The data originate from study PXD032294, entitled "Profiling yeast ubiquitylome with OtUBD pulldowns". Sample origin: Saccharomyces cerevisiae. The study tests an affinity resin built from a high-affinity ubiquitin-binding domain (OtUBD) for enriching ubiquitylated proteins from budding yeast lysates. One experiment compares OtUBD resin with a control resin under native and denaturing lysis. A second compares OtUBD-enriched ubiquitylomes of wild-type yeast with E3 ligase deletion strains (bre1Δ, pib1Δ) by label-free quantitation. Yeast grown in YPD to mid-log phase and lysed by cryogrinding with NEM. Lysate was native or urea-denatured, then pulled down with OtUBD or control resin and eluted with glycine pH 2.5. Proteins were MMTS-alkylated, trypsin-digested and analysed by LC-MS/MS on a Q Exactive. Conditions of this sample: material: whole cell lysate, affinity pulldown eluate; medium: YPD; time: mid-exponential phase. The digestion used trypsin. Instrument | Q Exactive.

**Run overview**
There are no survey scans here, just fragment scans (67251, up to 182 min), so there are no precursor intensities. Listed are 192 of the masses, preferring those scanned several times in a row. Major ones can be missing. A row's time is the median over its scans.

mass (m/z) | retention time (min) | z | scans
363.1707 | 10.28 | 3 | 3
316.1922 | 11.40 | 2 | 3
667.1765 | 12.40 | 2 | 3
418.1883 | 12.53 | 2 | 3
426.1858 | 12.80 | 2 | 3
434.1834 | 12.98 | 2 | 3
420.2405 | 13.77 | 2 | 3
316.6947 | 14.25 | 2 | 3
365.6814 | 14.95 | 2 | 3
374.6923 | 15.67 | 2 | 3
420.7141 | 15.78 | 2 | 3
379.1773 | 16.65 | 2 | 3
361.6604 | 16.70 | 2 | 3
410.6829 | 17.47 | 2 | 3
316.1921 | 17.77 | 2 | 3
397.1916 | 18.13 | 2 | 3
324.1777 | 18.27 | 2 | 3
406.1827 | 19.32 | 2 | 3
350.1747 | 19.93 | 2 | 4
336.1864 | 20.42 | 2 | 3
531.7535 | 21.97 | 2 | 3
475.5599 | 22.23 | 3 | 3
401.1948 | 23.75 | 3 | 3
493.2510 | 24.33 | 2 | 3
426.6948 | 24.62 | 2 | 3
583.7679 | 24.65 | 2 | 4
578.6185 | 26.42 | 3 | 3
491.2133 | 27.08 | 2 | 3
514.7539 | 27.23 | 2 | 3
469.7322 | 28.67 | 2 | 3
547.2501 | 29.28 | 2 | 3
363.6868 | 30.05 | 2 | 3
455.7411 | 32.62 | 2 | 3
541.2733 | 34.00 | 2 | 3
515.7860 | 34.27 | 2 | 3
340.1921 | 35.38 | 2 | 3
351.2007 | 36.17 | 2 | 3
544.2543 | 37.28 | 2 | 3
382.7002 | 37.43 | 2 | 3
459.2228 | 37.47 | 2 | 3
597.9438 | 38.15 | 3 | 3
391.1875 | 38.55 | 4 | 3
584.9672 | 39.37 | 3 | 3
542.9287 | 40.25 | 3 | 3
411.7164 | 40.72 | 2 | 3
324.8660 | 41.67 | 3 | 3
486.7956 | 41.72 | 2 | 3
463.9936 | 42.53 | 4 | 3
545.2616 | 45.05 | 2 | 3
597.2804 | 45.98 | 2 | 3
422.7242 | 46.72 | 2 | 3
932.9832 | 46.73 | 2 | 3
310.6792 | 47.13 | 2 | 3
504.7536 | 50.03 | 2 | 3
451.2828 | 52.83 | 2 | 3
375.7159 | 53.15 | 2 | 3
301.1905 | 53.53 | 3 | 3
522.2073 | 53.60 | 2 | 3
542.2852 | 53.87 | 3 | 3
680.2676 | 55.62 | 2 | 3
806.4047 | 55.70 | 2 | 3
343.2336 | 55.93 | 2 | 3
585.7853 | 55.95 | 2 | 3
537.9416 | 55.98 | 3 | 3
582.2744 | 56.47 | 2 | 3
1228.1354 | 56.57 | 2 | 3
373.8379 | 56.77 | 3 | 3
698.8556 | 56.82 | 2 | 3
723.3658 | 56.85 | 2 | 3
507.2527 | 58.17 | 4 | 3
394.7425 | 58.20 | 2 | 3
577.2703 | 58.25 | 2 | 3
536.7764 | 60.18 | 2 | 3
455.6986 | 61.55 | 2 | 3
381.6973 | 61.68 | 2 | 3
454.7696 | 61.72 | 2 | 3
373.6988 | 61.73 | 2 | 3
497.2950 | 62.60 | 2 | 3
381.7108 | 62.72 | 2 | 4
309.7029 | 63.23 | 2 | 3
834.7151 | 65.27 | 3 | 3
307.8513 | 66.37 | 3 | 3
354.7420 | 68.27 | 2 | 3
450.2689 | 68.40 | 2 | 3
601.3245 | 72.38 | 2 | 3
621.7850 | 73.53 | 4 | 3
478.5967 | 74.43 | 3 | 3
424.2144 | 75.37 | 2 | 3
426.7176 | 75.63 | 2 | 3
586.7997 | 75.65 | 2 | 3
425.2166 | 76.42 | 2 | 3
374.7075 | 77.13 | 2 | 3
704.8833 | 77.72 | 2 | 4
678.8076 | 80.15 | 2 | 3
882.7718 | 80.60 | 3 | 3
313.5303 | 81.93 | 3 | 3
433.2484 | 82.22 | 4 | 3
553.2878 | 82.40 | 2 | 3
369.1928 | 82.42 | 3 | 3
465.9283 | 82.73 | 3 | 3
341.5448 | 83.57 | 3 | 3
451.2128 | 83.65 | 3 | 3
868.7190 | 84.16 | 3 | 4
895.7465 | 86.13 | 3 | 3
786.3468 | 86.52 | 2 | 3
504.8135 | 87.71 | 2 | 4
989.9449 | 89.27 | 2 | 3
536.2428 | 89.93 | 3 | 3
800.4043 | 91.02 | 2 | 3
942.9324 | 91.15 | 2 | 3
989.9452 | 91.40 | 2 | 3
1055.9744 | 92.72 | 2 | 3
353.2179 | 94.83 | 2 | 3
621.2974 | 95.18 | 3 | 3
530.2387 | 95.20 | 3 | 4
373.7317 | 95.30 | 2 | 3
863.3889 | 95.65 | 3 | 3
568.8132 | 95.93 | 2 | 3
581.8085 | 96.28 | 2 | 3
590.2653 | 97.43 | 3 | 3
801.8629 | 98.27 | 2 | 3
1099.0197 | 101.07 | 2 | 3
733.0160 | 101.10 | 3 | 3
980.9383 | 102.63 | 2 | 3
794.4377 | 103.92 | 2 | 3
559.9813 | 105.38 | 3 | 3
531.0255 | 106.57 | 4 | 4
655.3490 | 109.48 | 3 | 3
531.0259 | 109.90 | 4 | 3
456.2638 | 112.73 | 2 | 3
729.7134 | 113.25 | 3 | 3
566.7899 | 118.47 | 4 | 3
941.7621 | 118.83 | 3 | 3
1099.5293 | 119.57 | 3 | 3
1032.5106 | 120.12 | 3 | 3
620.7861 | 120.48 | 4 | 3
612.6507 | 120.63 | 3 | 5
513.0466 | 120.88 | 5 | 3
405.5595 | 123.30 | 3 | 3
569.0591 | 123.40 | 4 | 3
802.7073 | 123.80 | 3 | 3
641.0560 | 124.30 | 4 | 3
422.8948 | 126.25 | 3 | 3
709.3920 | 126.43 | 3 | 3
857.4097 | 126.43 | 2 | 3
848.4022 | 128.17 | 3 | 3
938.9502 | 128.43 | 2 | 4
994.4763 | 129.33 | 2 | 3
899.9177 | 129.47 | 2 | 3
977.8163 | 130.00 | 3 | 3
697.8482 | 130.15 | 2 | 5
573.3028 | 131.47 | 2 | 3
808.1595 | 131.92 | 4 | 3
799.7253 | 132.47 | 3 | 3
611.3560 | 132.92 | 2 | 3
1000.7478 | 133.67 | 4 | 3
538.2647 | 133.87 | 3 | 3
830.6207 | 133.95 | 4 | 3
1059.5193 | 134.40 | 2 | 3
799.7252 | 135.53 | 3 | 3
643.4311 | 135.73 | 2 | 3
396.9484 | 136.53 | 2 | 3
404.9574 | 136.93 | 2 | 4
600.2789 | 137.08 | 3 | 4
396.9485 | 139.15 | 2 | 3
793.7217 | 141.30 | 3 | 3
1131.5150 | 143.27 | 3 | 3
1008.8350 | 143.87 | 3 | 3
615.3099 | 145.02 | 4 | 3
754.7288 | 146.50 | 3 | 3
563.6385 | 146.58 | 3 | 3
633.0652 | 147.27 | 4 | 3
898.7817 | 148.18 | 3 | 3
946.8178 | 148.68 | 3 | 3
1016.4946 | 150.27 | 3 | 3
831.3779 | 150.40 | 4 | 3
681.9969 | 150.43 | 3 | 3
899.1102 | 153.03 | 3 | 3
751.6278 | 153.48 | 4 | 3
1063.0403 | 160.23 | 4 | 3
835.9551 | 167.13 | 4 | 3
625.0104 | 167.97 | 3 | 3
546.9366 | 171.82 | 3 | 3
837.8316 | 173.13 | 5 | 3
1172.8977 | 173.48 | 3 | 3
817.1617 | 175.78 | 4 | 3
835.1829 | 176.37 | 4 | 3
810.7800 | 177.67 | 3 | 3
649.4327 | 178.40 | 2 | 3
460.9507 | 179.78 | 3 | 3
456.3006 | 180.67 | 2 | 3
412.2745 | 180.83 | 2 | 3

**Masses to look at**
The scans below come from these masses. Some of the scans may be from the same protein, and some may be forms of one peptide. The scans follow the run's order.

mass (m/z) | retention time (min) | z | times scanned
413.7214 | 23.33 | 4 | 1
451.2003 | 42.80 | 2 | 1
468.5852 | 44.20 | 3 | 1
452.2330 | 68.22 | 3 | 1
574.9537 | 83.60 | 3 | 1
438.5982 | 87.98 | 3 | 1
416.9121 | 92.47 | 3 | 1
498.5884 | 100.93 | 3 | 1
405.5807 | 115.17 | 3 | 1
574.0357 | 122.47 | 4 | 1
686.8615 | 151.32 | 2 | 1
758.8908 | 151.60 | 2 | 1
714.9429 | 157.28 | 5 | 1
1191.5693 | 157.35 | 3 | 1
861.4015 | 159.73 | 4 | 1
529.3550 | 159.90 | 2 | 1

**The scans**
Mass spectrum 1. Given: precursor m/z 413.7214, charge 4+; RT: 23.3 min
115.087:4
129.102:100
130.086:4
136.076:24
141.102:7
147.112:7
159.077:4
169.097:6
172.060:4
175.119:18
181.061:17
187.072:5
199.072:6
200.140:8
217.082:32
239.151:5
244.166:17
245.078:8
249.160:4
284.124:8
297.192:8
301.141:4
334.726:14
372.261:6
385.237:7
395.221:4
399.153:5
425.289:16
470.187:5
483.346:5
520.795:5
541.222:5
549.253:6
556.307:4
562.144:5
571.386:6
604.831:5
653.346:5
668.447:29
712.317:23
Potential peptides:
  DEAKPADDAAPAKKPK (firm, 99%)
Protein: Elongation factor 1-gamma 2 (TEF4, P36008)
Identified fragments: y1-H2O (129.102), y1-NH3 (130.086), y1 (147.112), a2 (217.082), y2 (244.166), b2 (245.078), int. PAD (284.124), int. AKP (297.192), y6^2 (334.726), y3 (372.261), int. PADD (399.153), int. PAKK (425.289), int. PADDA (470.187), y10^2 (520.795), int. PADDAA (541.222), y11^2 (556.307), y5 (571.386), y12^2 (604.831), y6 (668.447)

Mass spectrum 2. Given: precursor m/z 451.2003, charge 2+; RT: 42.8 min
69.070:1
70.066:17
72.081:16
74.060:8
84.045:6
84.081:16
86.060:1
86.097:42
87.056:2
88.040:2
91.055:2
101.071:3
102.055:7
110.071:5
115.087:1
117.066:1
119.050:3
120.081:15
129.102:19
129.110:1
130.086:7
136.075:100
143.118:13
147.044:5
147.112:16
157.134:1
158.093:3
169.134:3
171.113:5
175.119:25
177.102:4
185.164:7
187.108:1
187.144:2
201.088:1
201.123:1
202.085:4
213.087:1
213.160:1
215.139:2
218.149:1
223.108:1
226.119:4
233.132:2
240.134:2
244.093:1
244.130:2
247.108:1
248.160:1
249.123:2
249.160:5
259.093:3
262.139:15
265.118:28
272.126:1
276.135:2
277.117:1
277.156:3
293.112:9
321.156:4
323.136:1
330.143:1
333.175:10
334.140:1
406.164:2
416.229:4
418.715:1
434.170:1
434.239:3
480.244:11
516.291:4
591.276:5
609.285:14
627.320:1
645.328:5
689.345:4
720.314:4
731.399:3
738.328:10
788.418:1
Potential peptides:
  YEEFADK (firm, 99%)
Protein: DNA-directed RNA polymerases I and III subunit RPAC1 (RPC40, P07703)
Identified fragments: immonium E-H2O (84.045), immonium K-NH3 (84.081), immonium D (88.040), immonium E (102.055), immonium F (120.081), y1-H2O (129.102), y1-NH3 (130.086), immonium Y (136.075), y1 (147.112), y2-H2O (244.130), int. EF-CO (249.123), int. EE (259.093), y2 (262.139), a2 (265.118), int. EF (277.117), b2 (293.112), y3 (333.175), int. FAD (334.140), y4 (480.244), y5-H2O (591.276), y5 (609.285), y6-H2O (720.314), y6 (738.328)

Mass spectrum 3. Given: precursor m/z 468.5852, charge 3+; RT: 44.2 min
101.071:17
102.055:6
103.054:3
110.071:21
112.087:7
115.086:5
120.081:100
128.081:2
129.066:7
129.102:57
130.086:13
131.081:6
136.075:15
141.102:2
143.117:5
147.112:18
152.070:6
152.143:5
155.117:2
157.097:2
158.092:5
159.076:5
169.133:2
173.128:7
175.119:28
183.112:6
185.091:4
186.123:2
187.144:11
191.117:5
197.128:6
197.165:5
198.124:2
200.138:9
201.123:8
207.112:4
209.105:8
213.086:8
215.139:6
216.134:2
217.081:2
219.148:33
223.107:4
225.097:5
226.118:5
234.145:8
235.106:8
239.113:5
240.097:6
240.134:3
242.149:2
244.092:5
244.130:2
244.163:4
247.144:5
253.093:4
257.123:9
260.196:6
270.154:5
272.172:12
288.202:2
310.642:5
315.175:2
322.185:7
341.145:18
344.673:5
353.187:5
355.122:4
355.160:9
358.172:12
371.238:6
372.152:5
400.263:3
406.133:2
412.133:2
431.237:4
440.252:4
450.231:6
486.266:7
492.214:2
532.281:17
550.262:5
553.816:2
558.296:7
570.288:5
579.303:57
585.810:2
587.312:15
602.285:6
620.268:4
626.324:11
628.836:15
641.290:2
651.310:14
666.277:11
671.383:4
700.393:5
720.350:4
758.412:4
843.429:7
Potential peptides:
  FVGTRPVDTGAQR (firm, 98%)
Protein: Phosphatase DCR2 (DCR2, Q05924)
Identified fragments: immonium Q (101.071), immonium R-NH3 (112.087), immonium F (120.081), y1-NH3 (158.092), y1 (175.119), a2 (219.148), b2 (247.144), int. GAQ (257.123), int. GTR (315.175), int. TGAQ (358.172), y4 (431.237), y5 (532.281), y11^2 (579.303), y12^2 (628.836), y8 (843.429)

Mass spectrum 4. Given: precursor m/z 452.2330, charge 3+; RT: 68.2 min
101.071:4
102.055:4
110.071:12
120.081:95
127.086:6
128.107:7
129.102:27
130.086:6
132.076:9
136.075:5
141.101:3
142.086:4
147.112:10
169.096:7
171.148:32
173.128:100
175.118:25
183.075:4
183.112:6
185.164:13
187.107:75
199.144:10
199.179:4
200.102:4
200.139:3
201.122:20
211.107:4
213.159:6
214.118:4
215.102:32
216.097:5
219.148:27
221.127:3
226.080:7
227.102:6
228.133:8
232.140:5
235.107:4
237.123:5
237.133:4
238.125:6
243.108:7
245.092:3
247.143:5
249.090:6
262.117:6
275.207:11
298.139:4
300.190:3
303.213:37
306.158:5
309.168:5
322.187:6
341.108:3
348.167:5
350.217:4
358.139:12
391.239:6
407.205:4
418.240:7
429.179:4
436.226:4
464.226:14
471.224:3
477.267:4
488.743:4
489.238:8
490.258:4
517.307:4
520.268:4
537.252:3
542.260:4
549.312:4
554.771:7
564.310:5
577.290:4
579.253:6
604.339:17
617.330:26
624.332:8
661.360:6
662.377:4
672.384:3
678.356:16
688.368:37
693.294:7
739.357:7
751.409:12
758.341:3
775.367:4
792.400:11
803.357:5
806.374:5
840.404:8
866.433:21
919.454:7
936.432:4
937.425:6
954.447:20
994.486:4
Potential peptides:
  VFNQDFSVDKR (good, 90%)
Protein: Mitogen-activated protein kinase SLT2/MPK1 (SLT2, Q00772)
Identified fragments: immonium Q (101.071), immonium F (120.081), y1 (175.118), a2 (219.148), b2 (247.143), y2 (303.213), y3 (418.240), y8-H2O^2 (488.743), y4 (517.307), y9^2 (554.771), y5 (604.339), y6 (751.409), y7 (866.433), y8 (994.486)

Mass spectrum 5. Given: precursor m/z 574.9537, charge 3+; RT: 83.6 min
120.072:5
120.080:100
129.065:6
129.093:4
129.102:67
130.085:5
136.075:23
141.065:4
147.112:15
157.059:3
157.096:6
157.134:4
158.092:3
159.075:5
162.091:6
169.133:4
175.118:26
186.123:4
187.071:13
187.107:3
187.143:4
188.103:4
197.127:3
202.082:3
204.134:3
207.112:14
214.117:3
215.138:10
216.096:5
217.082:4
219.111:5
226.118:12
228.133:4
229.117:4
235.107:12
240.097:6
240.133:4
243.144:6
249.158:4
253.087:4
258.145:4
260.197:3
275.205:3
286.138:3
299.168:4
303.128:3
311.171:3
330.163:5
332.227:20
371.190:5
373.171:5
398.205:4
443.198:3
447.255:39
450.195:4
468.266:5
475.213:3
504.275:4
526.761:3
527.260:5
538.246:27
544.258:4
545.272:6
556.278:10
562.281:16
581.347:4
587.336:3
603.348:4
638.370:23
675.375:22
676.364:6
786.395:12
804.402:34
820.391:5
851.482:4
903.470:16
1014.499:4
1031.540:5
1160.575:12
Potential peptides:
  FSNTLEQVELDN[+0.9840]GKK (firm, 99%)
Protein: ATP-dependent clpX-like chaperone, mitochondrial (MCX1, P38323)
Identified fragments: immonium F (120.080), y1-H2O (129.102), y1-NH3 (130.085), y1 (147.112), int. GK (186.123), int. TL-CO (187.143), int. NT-CO (188.103), int. TL-H2O (197.127), int. SN (202.082), a2 (207.112), int. TL (215.138), int. NT (216.096), int. QV (228.133), int. VE (229.117), b2 (235.107), y2 (275.205), int. SNT (303.128), y3 (332.227), int. LEQ (371.190), y4 (447.255), b4 (450.195), b5-H2O (545.272), y5 (562.281), y6 (675.375), y7-H2O (786.395), y7 (804.402), b7 (820.391), y8 (903.470), y9-NH3 (1014.499), y9 (1031.540), y10 (1160.575)

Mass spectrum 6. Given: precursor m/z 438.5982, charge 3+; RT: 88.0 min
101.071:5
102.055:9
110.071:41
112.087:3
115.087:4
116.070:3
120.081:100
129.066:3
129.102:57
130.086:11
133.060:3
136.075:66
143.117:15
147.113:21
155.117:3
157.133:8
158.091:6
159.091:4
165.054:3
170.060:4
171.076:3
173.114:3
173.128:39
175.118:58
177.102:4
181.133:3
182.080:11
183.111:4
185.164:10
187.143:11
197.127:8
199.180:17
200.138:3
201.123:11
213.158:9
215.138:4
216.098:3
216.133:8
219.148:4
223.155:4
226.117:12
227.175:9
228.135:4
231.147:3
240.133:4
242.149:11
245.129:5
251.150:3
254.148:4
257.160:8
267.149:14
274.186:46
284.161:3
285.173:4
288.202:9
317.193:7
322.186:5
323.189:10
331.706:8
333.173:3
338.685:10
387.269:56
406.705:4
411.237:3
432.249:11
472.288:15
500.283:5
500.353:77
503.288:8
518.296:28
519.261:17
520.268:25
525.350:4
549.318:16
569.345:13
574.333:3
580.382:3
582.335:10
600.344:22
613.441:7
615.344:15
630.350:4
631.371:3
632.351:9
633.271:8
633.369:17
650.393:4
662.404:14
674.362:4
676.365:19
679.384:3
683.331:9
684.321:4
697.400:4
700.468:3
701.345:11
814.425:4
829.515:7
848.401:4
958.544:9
Potential peptides:
  LNKEESILLVR (firm, 99%)
Protein: Protein CAF130 (CAF130, P53280)
Identified fragments: immonium E (102.055), immonium R-NH3 (112.087), y1-NH3 (158.091), y1 (175.118), a2 (200.138), b2 (228.135), y2-NH3 (257.160), y2 (274.186), y3 (387.269), y4 (500.353), y5 (613.441), b6-H2O (683.331), b6-NH3 (684.321), y6 (700.468), b6 (701.345), b7 (814.425), y7 (829.515), y8 (958.544)

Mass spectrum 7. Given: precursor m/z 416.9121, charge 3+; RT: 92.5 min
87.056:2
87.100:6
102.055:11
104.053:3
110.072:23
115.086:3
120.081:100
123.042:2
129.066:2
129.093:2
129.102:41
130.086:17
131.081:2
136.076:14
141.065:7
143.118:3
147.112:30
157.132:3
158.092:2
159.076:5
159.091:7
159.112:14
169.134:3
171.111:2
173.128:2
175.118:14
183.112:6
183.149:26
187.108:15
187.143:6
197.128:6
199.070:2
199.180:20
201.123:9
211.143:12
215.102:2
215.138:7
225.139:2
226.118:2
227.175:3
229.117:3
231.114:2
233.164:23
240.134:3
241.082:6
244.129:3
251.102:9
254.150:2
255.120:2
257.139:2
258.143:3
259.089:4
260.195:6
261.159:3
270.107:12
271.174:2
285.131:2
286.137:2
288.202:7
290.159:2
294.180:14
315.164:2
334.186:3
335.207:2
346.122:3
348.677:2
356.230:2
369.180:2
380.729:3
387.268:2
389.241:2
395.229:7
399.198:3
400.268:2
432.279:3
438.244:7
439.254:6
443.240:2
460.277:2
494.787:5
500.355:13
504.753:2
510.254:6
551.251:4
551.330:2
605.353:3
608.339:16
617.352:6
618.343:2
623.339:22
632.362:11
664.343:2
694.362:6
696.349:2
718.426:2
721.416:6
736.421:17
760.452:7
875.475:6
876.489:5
Potential peptides:
  FLLDKAEVSVK (firm, 99%)
Protein: DNA repair protein RAD5 (RAD5, P32849)
Identified fragments: immonium E (102.055), immonium F (120.081), y1-H2O (129.102), y1-NH3 (130.086), y1 (147.112), a2 (233.164), b2 (261.159), int. DKA (315.164), b3-H2O (356.230), y7^2 (380.729), y4 (432.279), y8^2 (438.244), y9^2 (494.787), y10^2 (551.330), y6 (632.362), y7 (760.452), y8 (875.475)

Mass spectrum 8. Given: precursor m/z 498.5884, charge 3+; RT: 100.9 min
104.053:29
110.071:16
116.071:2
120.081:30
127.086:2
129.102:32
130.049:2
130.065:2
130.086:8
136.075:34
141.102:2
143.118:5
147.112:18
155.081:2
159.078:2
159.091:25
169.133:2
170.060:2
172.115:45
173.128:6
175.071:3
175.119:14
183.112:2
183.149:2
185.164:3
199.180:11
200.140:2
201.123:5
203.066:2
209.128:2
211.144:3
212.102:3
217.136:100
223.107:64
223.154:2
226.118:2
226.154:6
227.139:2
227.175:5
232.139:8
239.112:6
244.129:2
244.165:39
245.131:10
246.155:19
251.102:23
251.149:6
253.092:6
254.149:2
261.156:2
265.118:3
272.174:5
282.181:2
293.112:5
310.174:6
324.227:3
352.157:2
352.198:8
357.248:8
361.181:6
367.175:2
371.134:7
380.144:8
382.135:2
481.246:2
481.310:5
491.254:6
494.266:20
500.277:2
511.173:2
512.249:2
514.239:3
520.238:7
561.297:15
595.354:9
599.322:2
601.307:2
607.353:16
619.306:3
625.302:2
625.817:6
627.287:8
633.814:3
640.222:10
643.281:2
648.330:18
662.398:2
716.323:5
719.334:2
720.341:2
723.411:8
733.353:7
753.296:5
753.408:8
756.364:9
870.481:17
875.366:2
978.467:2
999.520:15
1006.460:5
Potential peptides:
  KDFEVNISSLDAR (good, 90%)
Protein: DNA-directed RNA polymerases I and III subunit RPAC1 (RPC40, P07703)
Identified fragments: immonium F (120.081), y1 (175.119), b2-H2O (226.118), b2 (244.129), y2 (246.155), y3 (361.181), b6^2 (367.175), b4 (520.238), y5 (561.297), b5 (619.306), y11^2 (625.817), y6 (648.330), b6-NH3 (716.323), b6 (733.353)
Probable second peptide in the scan: MISYEFQTHLPK [z=3] - y1 (147.112), y2 (244.165), b2 (245.131), y3 (357.248), y5 (595.354), y6 (723.411), y7 (870.481), y8 (999.520)

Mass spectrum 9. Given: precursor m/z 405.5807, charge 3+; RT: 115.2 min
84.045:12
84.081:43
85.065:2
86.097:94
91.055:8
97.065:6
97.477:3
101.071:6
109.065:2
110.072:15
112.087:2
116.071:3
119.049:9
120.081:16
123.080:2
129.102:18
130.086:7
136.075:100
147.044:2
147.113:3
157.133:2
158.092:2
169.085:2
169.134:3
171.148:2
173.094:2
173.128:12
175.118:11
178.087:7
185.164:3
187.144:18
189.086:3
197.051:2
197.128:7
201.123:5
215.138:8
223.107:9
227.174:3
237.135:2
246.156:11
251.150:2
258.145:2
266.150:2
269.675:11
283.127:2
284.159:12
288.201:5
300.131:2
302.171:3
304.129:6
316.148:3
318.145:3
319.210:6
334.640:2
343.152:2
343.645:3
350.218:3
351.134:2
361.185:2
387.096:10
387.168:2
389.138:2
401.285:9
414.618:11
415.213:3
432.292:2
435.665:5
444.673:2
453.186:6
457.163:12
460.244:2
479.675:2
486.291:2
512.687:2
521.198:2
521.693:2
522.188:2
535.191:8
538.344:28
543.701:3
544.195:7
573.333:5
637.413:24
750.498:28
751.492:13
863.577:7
Potential peptides:
  YSTILVHILR (firm, 99%)
Protein: DNA repair protein RAD5 (RAD5, P32849)
Identified fragments: immonium L/I (86.097), immonium H (110.072), immonium R-NH3 (112.087), immonium Y (136.075), y1-NH3 (158.092), y1 (175.118), int. TI-CO (187.144), int. ST (189.086), int. TI-H2O (197.128), int. TI (215.138), a2 (223.107), int. IL (227.174), int. VH (237.135), int. HI (251.150), y4^2 (269.675), int. STI-H2O (284.159), y2 (288.201), int. STI (302.171), y5^2 (319.210), int. LVH (350.218), y3 (401.285), y7^2 (432.292), y4 (538.344), y5 (637.413), y6 (750.498), y7 (863.577)

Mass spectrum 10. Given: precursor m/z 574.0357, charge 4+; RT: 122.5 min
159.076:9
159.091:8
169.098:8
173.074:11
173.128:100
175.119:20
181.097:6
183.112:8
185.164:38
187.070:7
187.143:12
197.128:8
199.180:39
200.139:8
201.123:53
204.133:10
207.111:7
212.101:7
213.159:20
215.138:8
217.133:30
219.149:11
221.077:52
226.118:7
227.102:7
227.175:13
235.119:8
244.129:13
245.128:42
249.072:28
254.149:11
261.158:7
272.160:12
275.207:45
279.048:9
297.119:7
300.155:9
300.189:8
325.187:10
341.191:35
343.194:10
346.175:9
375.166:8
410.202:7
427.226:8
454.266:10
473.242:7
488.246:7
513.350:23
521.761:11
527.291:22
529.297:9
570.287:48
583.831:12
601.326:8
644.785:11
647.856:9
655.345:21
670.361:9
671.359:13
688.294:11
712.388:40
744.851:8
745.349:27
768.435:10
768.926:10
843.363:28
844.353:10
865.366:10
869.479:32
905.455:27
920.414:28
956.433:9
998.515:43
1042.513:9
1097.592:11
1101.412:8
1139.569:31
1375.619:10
Potential peptides:
  TVAAYSLVLSC[+45.9877]PHDSDVVDKK (firm, 99%)
Protein: DNA repair protein RAD5 (RAD5, P32849)
Identified fragments: a2 (173.128), b2-H2O (183.112), b2 (201.123), b3-H2O (254.149), b3 (272.160), y2 (275.207), int. SLV (300.189), b4-H2O (325.187), b4 (343.194), b5-H2O (488.246), y9^2 (521.761), y10^2 (570.287), y11^2 (644.785), y8 (905.455), y9 (1042.513), y10 (1139.569)

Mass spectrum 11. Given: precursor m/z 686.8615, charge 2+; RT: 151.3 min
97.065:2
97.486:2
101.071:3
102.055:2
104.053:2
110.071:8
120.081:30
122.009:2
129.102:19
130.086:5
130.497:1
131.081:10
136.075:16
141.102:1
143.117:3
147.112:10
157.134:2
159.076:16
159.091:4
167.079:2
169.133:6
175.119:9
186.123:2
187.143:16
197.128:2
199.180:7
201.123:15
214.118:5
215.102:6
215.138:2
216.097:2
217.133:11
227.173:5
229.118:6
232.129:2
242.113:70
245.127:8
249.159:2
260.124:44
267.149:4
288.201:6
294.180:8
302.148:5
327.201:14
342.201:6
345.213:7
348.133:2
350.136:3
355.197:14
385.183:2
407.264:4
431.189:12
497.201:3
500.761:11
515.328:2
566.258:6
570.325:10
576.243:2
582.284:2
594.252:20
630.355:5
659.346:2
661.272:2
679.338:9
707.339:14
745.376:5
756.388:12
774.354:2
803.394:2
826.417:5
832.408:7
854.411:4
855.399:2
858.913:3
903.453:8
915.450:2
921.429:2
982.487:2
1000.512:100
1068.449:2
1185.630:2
Potential peptides:
  SATIPFGEYIFK (firm, 99%)
Protein: Transaminated amino acid decarboxylase (ARO10, Q06408)
Identified fragments: immonium E (102.055), immonium F (120.081), y1-H2O (129.102), y1-NH3 (130.086), a2 (131.081), immonium Y (136.075), y1 (147.112), b2 (159.076), int. TI-CO (187.143), int. TI-H2O (197.128), int. TI (215.138), int. PF-CO (217.133), a3 (232.129), b3-H2O (242.113), int. PF (245.127), b3 (260.124), y2 (294.180), int. PFG (302.148), int. GEY (350.136), b4-H2O (355.197), y3 (407.264), int. PFGE (431.189), int. FGEY (497.201), y8^2 (500.761), y4 (570.325), int. PFGEY (594.252), int. PFGEYI (707.339), y6 (756.388), b8 (803.394), y7 (903.453), y8-H2O (982.487), y8 (1000.512)

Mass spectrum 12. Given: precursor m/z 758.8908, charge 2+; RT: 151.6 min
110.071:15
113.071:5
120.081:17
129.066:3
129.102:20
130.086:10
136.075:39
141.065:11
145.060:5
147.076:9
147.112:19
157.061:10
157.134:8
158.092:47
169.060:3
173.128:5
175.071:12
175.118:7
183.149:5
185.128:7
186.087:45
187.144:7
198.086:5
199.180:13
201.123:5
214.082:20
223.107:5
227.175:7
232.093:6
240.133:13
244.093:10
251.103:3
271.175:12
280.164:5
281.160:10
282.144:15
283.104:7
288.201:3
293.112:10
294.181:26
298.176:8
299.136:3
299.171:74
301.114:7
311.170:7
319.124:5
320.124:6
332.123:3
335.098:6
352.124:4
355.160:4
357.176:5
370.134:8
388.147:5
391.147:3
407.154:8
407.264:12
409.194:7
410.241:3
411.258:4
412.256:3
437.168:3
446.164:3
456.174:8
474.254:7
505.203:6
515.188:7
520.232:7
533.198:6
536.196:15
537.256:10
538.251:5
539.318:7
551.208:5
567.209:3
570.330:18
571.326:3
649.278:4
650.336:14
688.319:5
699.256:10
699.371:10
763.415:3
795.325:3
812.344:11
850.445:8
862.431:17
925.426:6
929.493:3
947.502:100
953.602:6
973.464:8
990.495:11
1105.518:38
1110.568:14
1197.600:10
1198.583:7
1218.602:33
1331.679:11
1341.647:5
Potential peptides:
  NALLDQYEYIFK (firm, 99%)
Protein: ATP-dependent clpX-like chaperone, mitochondrial (MCX1, P38323)
Identified fragments: immonium F (120.081), y1-H2O (129.102), y1-NH3 (130.086), immonium Y (136.075), y1 (147.112), int. AL-CO (157.134), a2 (158.092), b2-NH3 (169.060), int. AL (185.128), b2 (186.087), int. LL-CO (199.180), int. LL (227.175), int. DQ (244.093), a3 (271.175), b3-H2O (281.160), b3-NH3 (282.144), int. YE (293.112), y2 (294.181), b3 (299.171), int. LDQ (357.176), int. DQY (407.154), y3 (407.264), b4 (412.256), int. YEY (456.174), int. DQYE (536.196), y4 (570.330), y5 (699.371), y6 (862.431), y7-NH3 (973.464), y7 (990.495), y8 (1105.518), y9 (1218.602), y10 (1331.679)

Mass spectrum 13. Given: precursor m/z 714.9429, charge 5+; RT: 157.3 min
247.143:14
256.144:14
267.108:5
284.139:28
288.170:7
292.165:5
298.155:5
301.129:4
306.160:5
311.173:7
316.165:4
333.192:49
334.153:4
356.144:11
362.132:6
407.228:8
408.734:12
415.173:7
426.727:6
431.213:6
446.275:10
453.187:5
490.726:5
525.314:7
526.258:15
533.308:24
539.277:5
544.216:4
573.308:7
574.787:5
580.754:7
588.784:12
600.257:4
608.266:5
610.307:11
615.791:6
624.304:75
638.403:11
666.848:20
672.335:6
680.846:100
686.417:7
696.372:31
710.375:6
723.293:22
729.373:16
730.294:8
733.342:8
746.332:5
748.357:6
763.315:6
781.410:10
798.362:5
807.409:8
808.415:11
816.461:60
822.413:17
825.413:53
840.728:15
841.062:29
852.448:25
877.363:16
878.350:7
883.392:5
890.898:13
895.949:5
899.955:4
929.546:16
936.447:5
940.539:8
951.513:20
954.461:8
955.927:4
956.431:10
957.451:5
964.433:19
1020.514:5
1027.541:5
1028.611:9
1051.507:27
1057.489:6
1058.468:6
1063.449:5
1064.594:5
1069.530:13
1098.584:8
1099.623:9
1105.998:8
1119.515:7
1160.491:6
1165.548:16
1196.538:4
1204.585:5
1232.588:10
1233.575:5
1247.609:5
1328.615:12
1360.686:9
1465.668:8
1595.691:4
Potential peptides:
  KYSNDDTRPVALPWFWEHYNPEEYSIWK (firm, 99%)
Protein: Elongation factor 1-gamma 2 (TEF4, P36008)
Identified fragments: int. PW-CO (256.144), int. EH (267.108), int. PW (284.139), b2 (292.165), int. HY (301.129), int. WF-CO (306.160), y2-NH3 (316.165), y2 (333.192), int. WF (334.153), int. PEE (356.144), int. HYN (415.173), y3 (446.275), int. WEH (453.187), b8^2 (490.726), y8^2 (526.258), y4 (533.308), int. EHYN (544.216), b10^2 (588.784), int. FWEH (600.257), b5 (608.266), b11-NH3^2 (615.791), b11^2 (624.304), b12-NH3^2 (672.335), b12^2 (680.846), y5 (696.372), b6 (723.293), b13^2 (729.373), y11^2 (733.342), int. PWFWE (746.332), b18^3 (748.357), y6-H2O (807.409), b14^2 (822.413), y6 (825.413), b20^3 (840.728), b20^3 iso1 (841.062), int. PWFWEH (883.392), y13^2 (890.898), b15^2 (895.949), y7-H2O (936.447), y7 (954.461), y14-NH3^2 (955.927), y14-NH3^2 iso1 (956.431), y14^2 (964.433), y8 (1051.507), y16^2 (1105.998), y9 (1165.548), b11 (1247.609), y10 (1328.615), b12 (1360.686), y11 (1465.668)

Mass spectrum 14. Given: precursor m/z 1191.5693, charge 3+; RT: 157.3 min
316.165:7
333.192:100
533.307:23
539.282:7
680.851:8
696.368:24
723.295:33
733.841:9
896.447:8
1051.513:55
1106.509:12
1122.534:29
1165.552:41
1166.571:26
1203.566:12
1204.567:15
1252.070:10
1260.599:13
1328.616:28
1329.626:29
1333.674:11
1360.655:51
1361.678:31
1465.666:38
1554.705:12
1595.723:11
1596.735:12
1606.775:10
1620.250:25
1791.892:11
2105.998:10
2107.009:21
Potential peptides:
  KYSNDDTRPVALPWFWEHYNPEEYSIWK at M+2 (good, 90%)
Protein: Elongation factor 1-gamma 2 (TEF4, P36008)
Identified fragments: y2-NH3 (316.165), y2 (333.192), y4 (533.307), b12^2 (680.851), y5 (696.368), b6 (723.295), y8 (1051.513), y9 (1165.552), b19^2 (1203.566), b20-NH3^2 (1252.070), b20^2 (1260.599), y10 (1328.616), y10 iso1 (1329.626), y11 (1465.666), b25-NH3^2 (1554.705), y25^2 (1596.735), b17 (2105.998), b17 iso1 (2107.009)

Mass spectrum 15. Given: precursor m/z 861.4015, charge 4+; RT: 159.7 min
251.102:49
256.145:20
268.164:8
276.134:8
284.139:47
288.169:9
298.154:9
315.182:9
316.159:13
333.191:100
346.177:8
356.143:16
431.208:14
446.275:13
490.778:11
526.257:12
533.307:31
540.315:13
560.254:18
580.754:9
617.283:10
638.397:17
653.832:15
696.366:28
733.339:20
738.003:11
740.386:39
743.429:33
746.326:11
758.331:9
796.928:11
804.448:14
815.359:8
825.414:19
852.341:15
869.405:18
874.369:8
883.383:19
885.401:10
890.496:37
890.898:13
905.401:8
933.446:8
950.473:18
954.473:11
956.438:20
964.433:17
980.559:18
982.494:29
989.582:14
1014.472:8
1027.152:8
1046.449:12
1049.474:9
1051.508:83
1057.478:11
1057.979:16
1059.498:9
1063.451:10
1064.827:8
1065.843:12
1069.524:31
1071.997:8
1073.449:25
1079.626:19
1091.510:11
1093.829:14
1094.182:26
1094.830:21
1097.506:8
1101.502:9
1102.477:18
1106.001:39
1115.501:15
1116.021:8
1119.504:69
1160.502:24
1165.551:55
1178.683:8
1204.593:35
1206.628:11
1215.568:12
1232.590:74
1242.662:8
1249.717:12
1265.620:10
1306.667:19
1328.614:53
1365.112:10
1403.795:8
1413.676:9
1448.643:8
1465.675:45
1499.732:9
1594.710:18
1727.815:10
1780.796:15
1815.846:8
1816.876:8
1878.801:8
Against scan 13, the neutral mass is about 128.10 Da lighter. The peaks in common include that scan's y8^2, y9, y10, y11, y11^2, y13^2, y14^2 and y16^2. Shifted by that mass, divided by the ion's charge: scan 13's b11 to 1119.504 (b10 here), b11^2 to 560.254 (b10^2 here), b12 to 1232.590 (b11 here).
Potential peptides:
  YSNDDTRPVALPWFWEHYNPEEYSIWK (firm, 99%)
Protein: Elongation factor 1-gamma 2 (TEF4, P36008)
Identified fragments: b2 (251.102), int. PW-CO (256.145), int. PVA (268.164), int. PW (284.139), y2-H2O (315.182), y2 (333.191), int. PEE (356.143), int. PWF (431.208), y3 (446.275), y8^2 (526.257), y4 (533.307), b10^2 (560.254), int. PWFW (617.283), y5 (696.366), y11^2 (733.339), int. PWFWE (746.326), y6 (825.414), b7 (852.341), int. PWFWEH (883.383), y13^2 (890.898), y14^2 (964.433), b17-NH3^2 (1049.474), y8 (1051.508), y15^2 (1057.478), b17^2 (1057.979), y25^3 (1064.827), a10 (1091.510), b10-H2O (1101.502), b10-NH3 (1102.477), y16^2 (1106.001), b10 (1119.504), y9 (1165.551), a11 (1204.593), b11-NH3 (1215.568), b11 (1232.590), y10 (1328.614), b22-H2O^2 (1365.112), y11-NH3 (1448.643), y11 (1465.675), y12 (1594.710), y13 (1780.796)

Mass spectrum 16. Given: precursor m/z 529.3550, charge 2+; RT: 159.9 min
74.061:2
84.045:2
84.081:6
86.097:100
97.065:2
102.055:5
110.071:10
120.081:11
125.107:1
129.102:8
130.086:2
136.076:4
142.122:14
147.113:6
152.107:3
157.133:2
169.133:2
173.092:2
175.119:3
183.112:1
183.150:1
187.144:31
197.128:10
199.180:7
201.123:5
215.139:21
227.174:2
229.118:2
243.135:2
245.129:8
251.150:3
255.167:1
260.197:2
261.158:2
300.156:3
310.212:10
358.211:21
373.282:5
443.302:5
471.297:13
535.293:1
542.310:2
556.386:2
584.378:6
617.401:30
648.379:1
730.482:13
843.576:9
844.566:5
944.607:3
Potential peptides:
  LTILPFLIK (firm, 99%)
Protein: Polynucleotide 3'-phosphatase (TPP1, Q03796)
Identified fragments: immonium T (74.061), immonium K-NH3 (84.081), immonium L/I (86.097), immonium F (120.081), y1-H2O (129.102), y1-NH3 (130.086), y1 (147.113), a2 (187.144), b2-H2O (197.128), int. IL-CO (199.180), b2 (215.139), int. IL (227.174), int. PF (245.129), y2 (260.197), int. FL (261.158), b3-H2O (310.212), int. LPF (358.211), y3 (373.282), int. ILPF (471.297), y5 (617.401), y6 (730.482), y7 (843.576), y8 (944.607)

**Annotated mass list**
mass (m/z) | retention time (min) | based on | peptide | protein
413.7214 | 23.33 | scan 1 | DEAKPADDAAPAKKPK | TEF4
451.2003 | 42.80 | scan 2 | YEEFADK | RPC40
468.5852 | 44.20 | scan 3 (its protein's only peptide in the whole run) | FVGTRPVDTGAQR | DCR2 (rests on one peptide)
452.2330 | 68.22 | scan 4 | VFNQDFSVDKR | SLT2
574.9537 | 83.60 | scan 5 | FSNTLEQVELDN[+0.9840]GKK | MCX1
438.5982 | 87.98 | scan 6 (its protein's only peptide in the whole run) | LNKEESILLVR | CAF130 (rests on one peptide)
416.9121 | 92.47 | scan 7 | FLLDKAEVSVK | RAD5
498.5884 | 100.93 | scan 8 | KDFEVNISSLDAR | RPC40
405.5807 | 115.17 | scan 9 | YSTILVHILR | RAD5
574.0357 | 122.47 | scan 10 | TVAAYSLVLSC[+45.9877]PHDSDVVDKK | RAD5
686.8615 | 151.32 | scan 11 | SATIPFGEYIFK | ARO10
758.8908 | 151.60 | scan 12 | NALLDQYEYIFK | MCX1
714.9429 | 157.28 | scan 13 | KYSNDDTRPVALPWFWEHYNPEEYSIWK | TEF4
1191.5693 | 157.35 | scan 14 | KYSNDDTRPVALPWFWEHYNPEEYSIWK at M+2 | TEF4
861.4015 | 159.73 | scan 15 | YSNDDTRPVALPWFWEHYNPEEYSIWK | TEF4
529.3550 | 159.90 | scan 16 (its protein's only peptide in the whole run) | LTILPFLIK | TPP1 (rests on one peptide)

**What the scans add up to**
- Scans 1, 13, 14 and 15: 3 peptides of Elongation factor 1-gamma 2 (TEF4, P36008). These scans cover residues 237-252 and 271-298 of its 412 residues.
- Scans 2 and 8: 2 peptides of DNA-directed RNA polymerases I and III subunit RPAC1 (RPC40, P07703). These scans cover residues 38-50 and 282-288 of its 335 residues.
- Scans 5 and 12: 2 peptides of ATP-dependent clpX-like chaperone, mitochondrial (MCX1, P38323). These scans cover residues 324-338 and 386-397 of its 520 residues.
- Scans 7, 9 and 10: 3 peptides of DNA repair protein RAD5 (RAD5, P32849). These scans cover residues 539-559, 806-816 and 828-837 of its 1169 residues.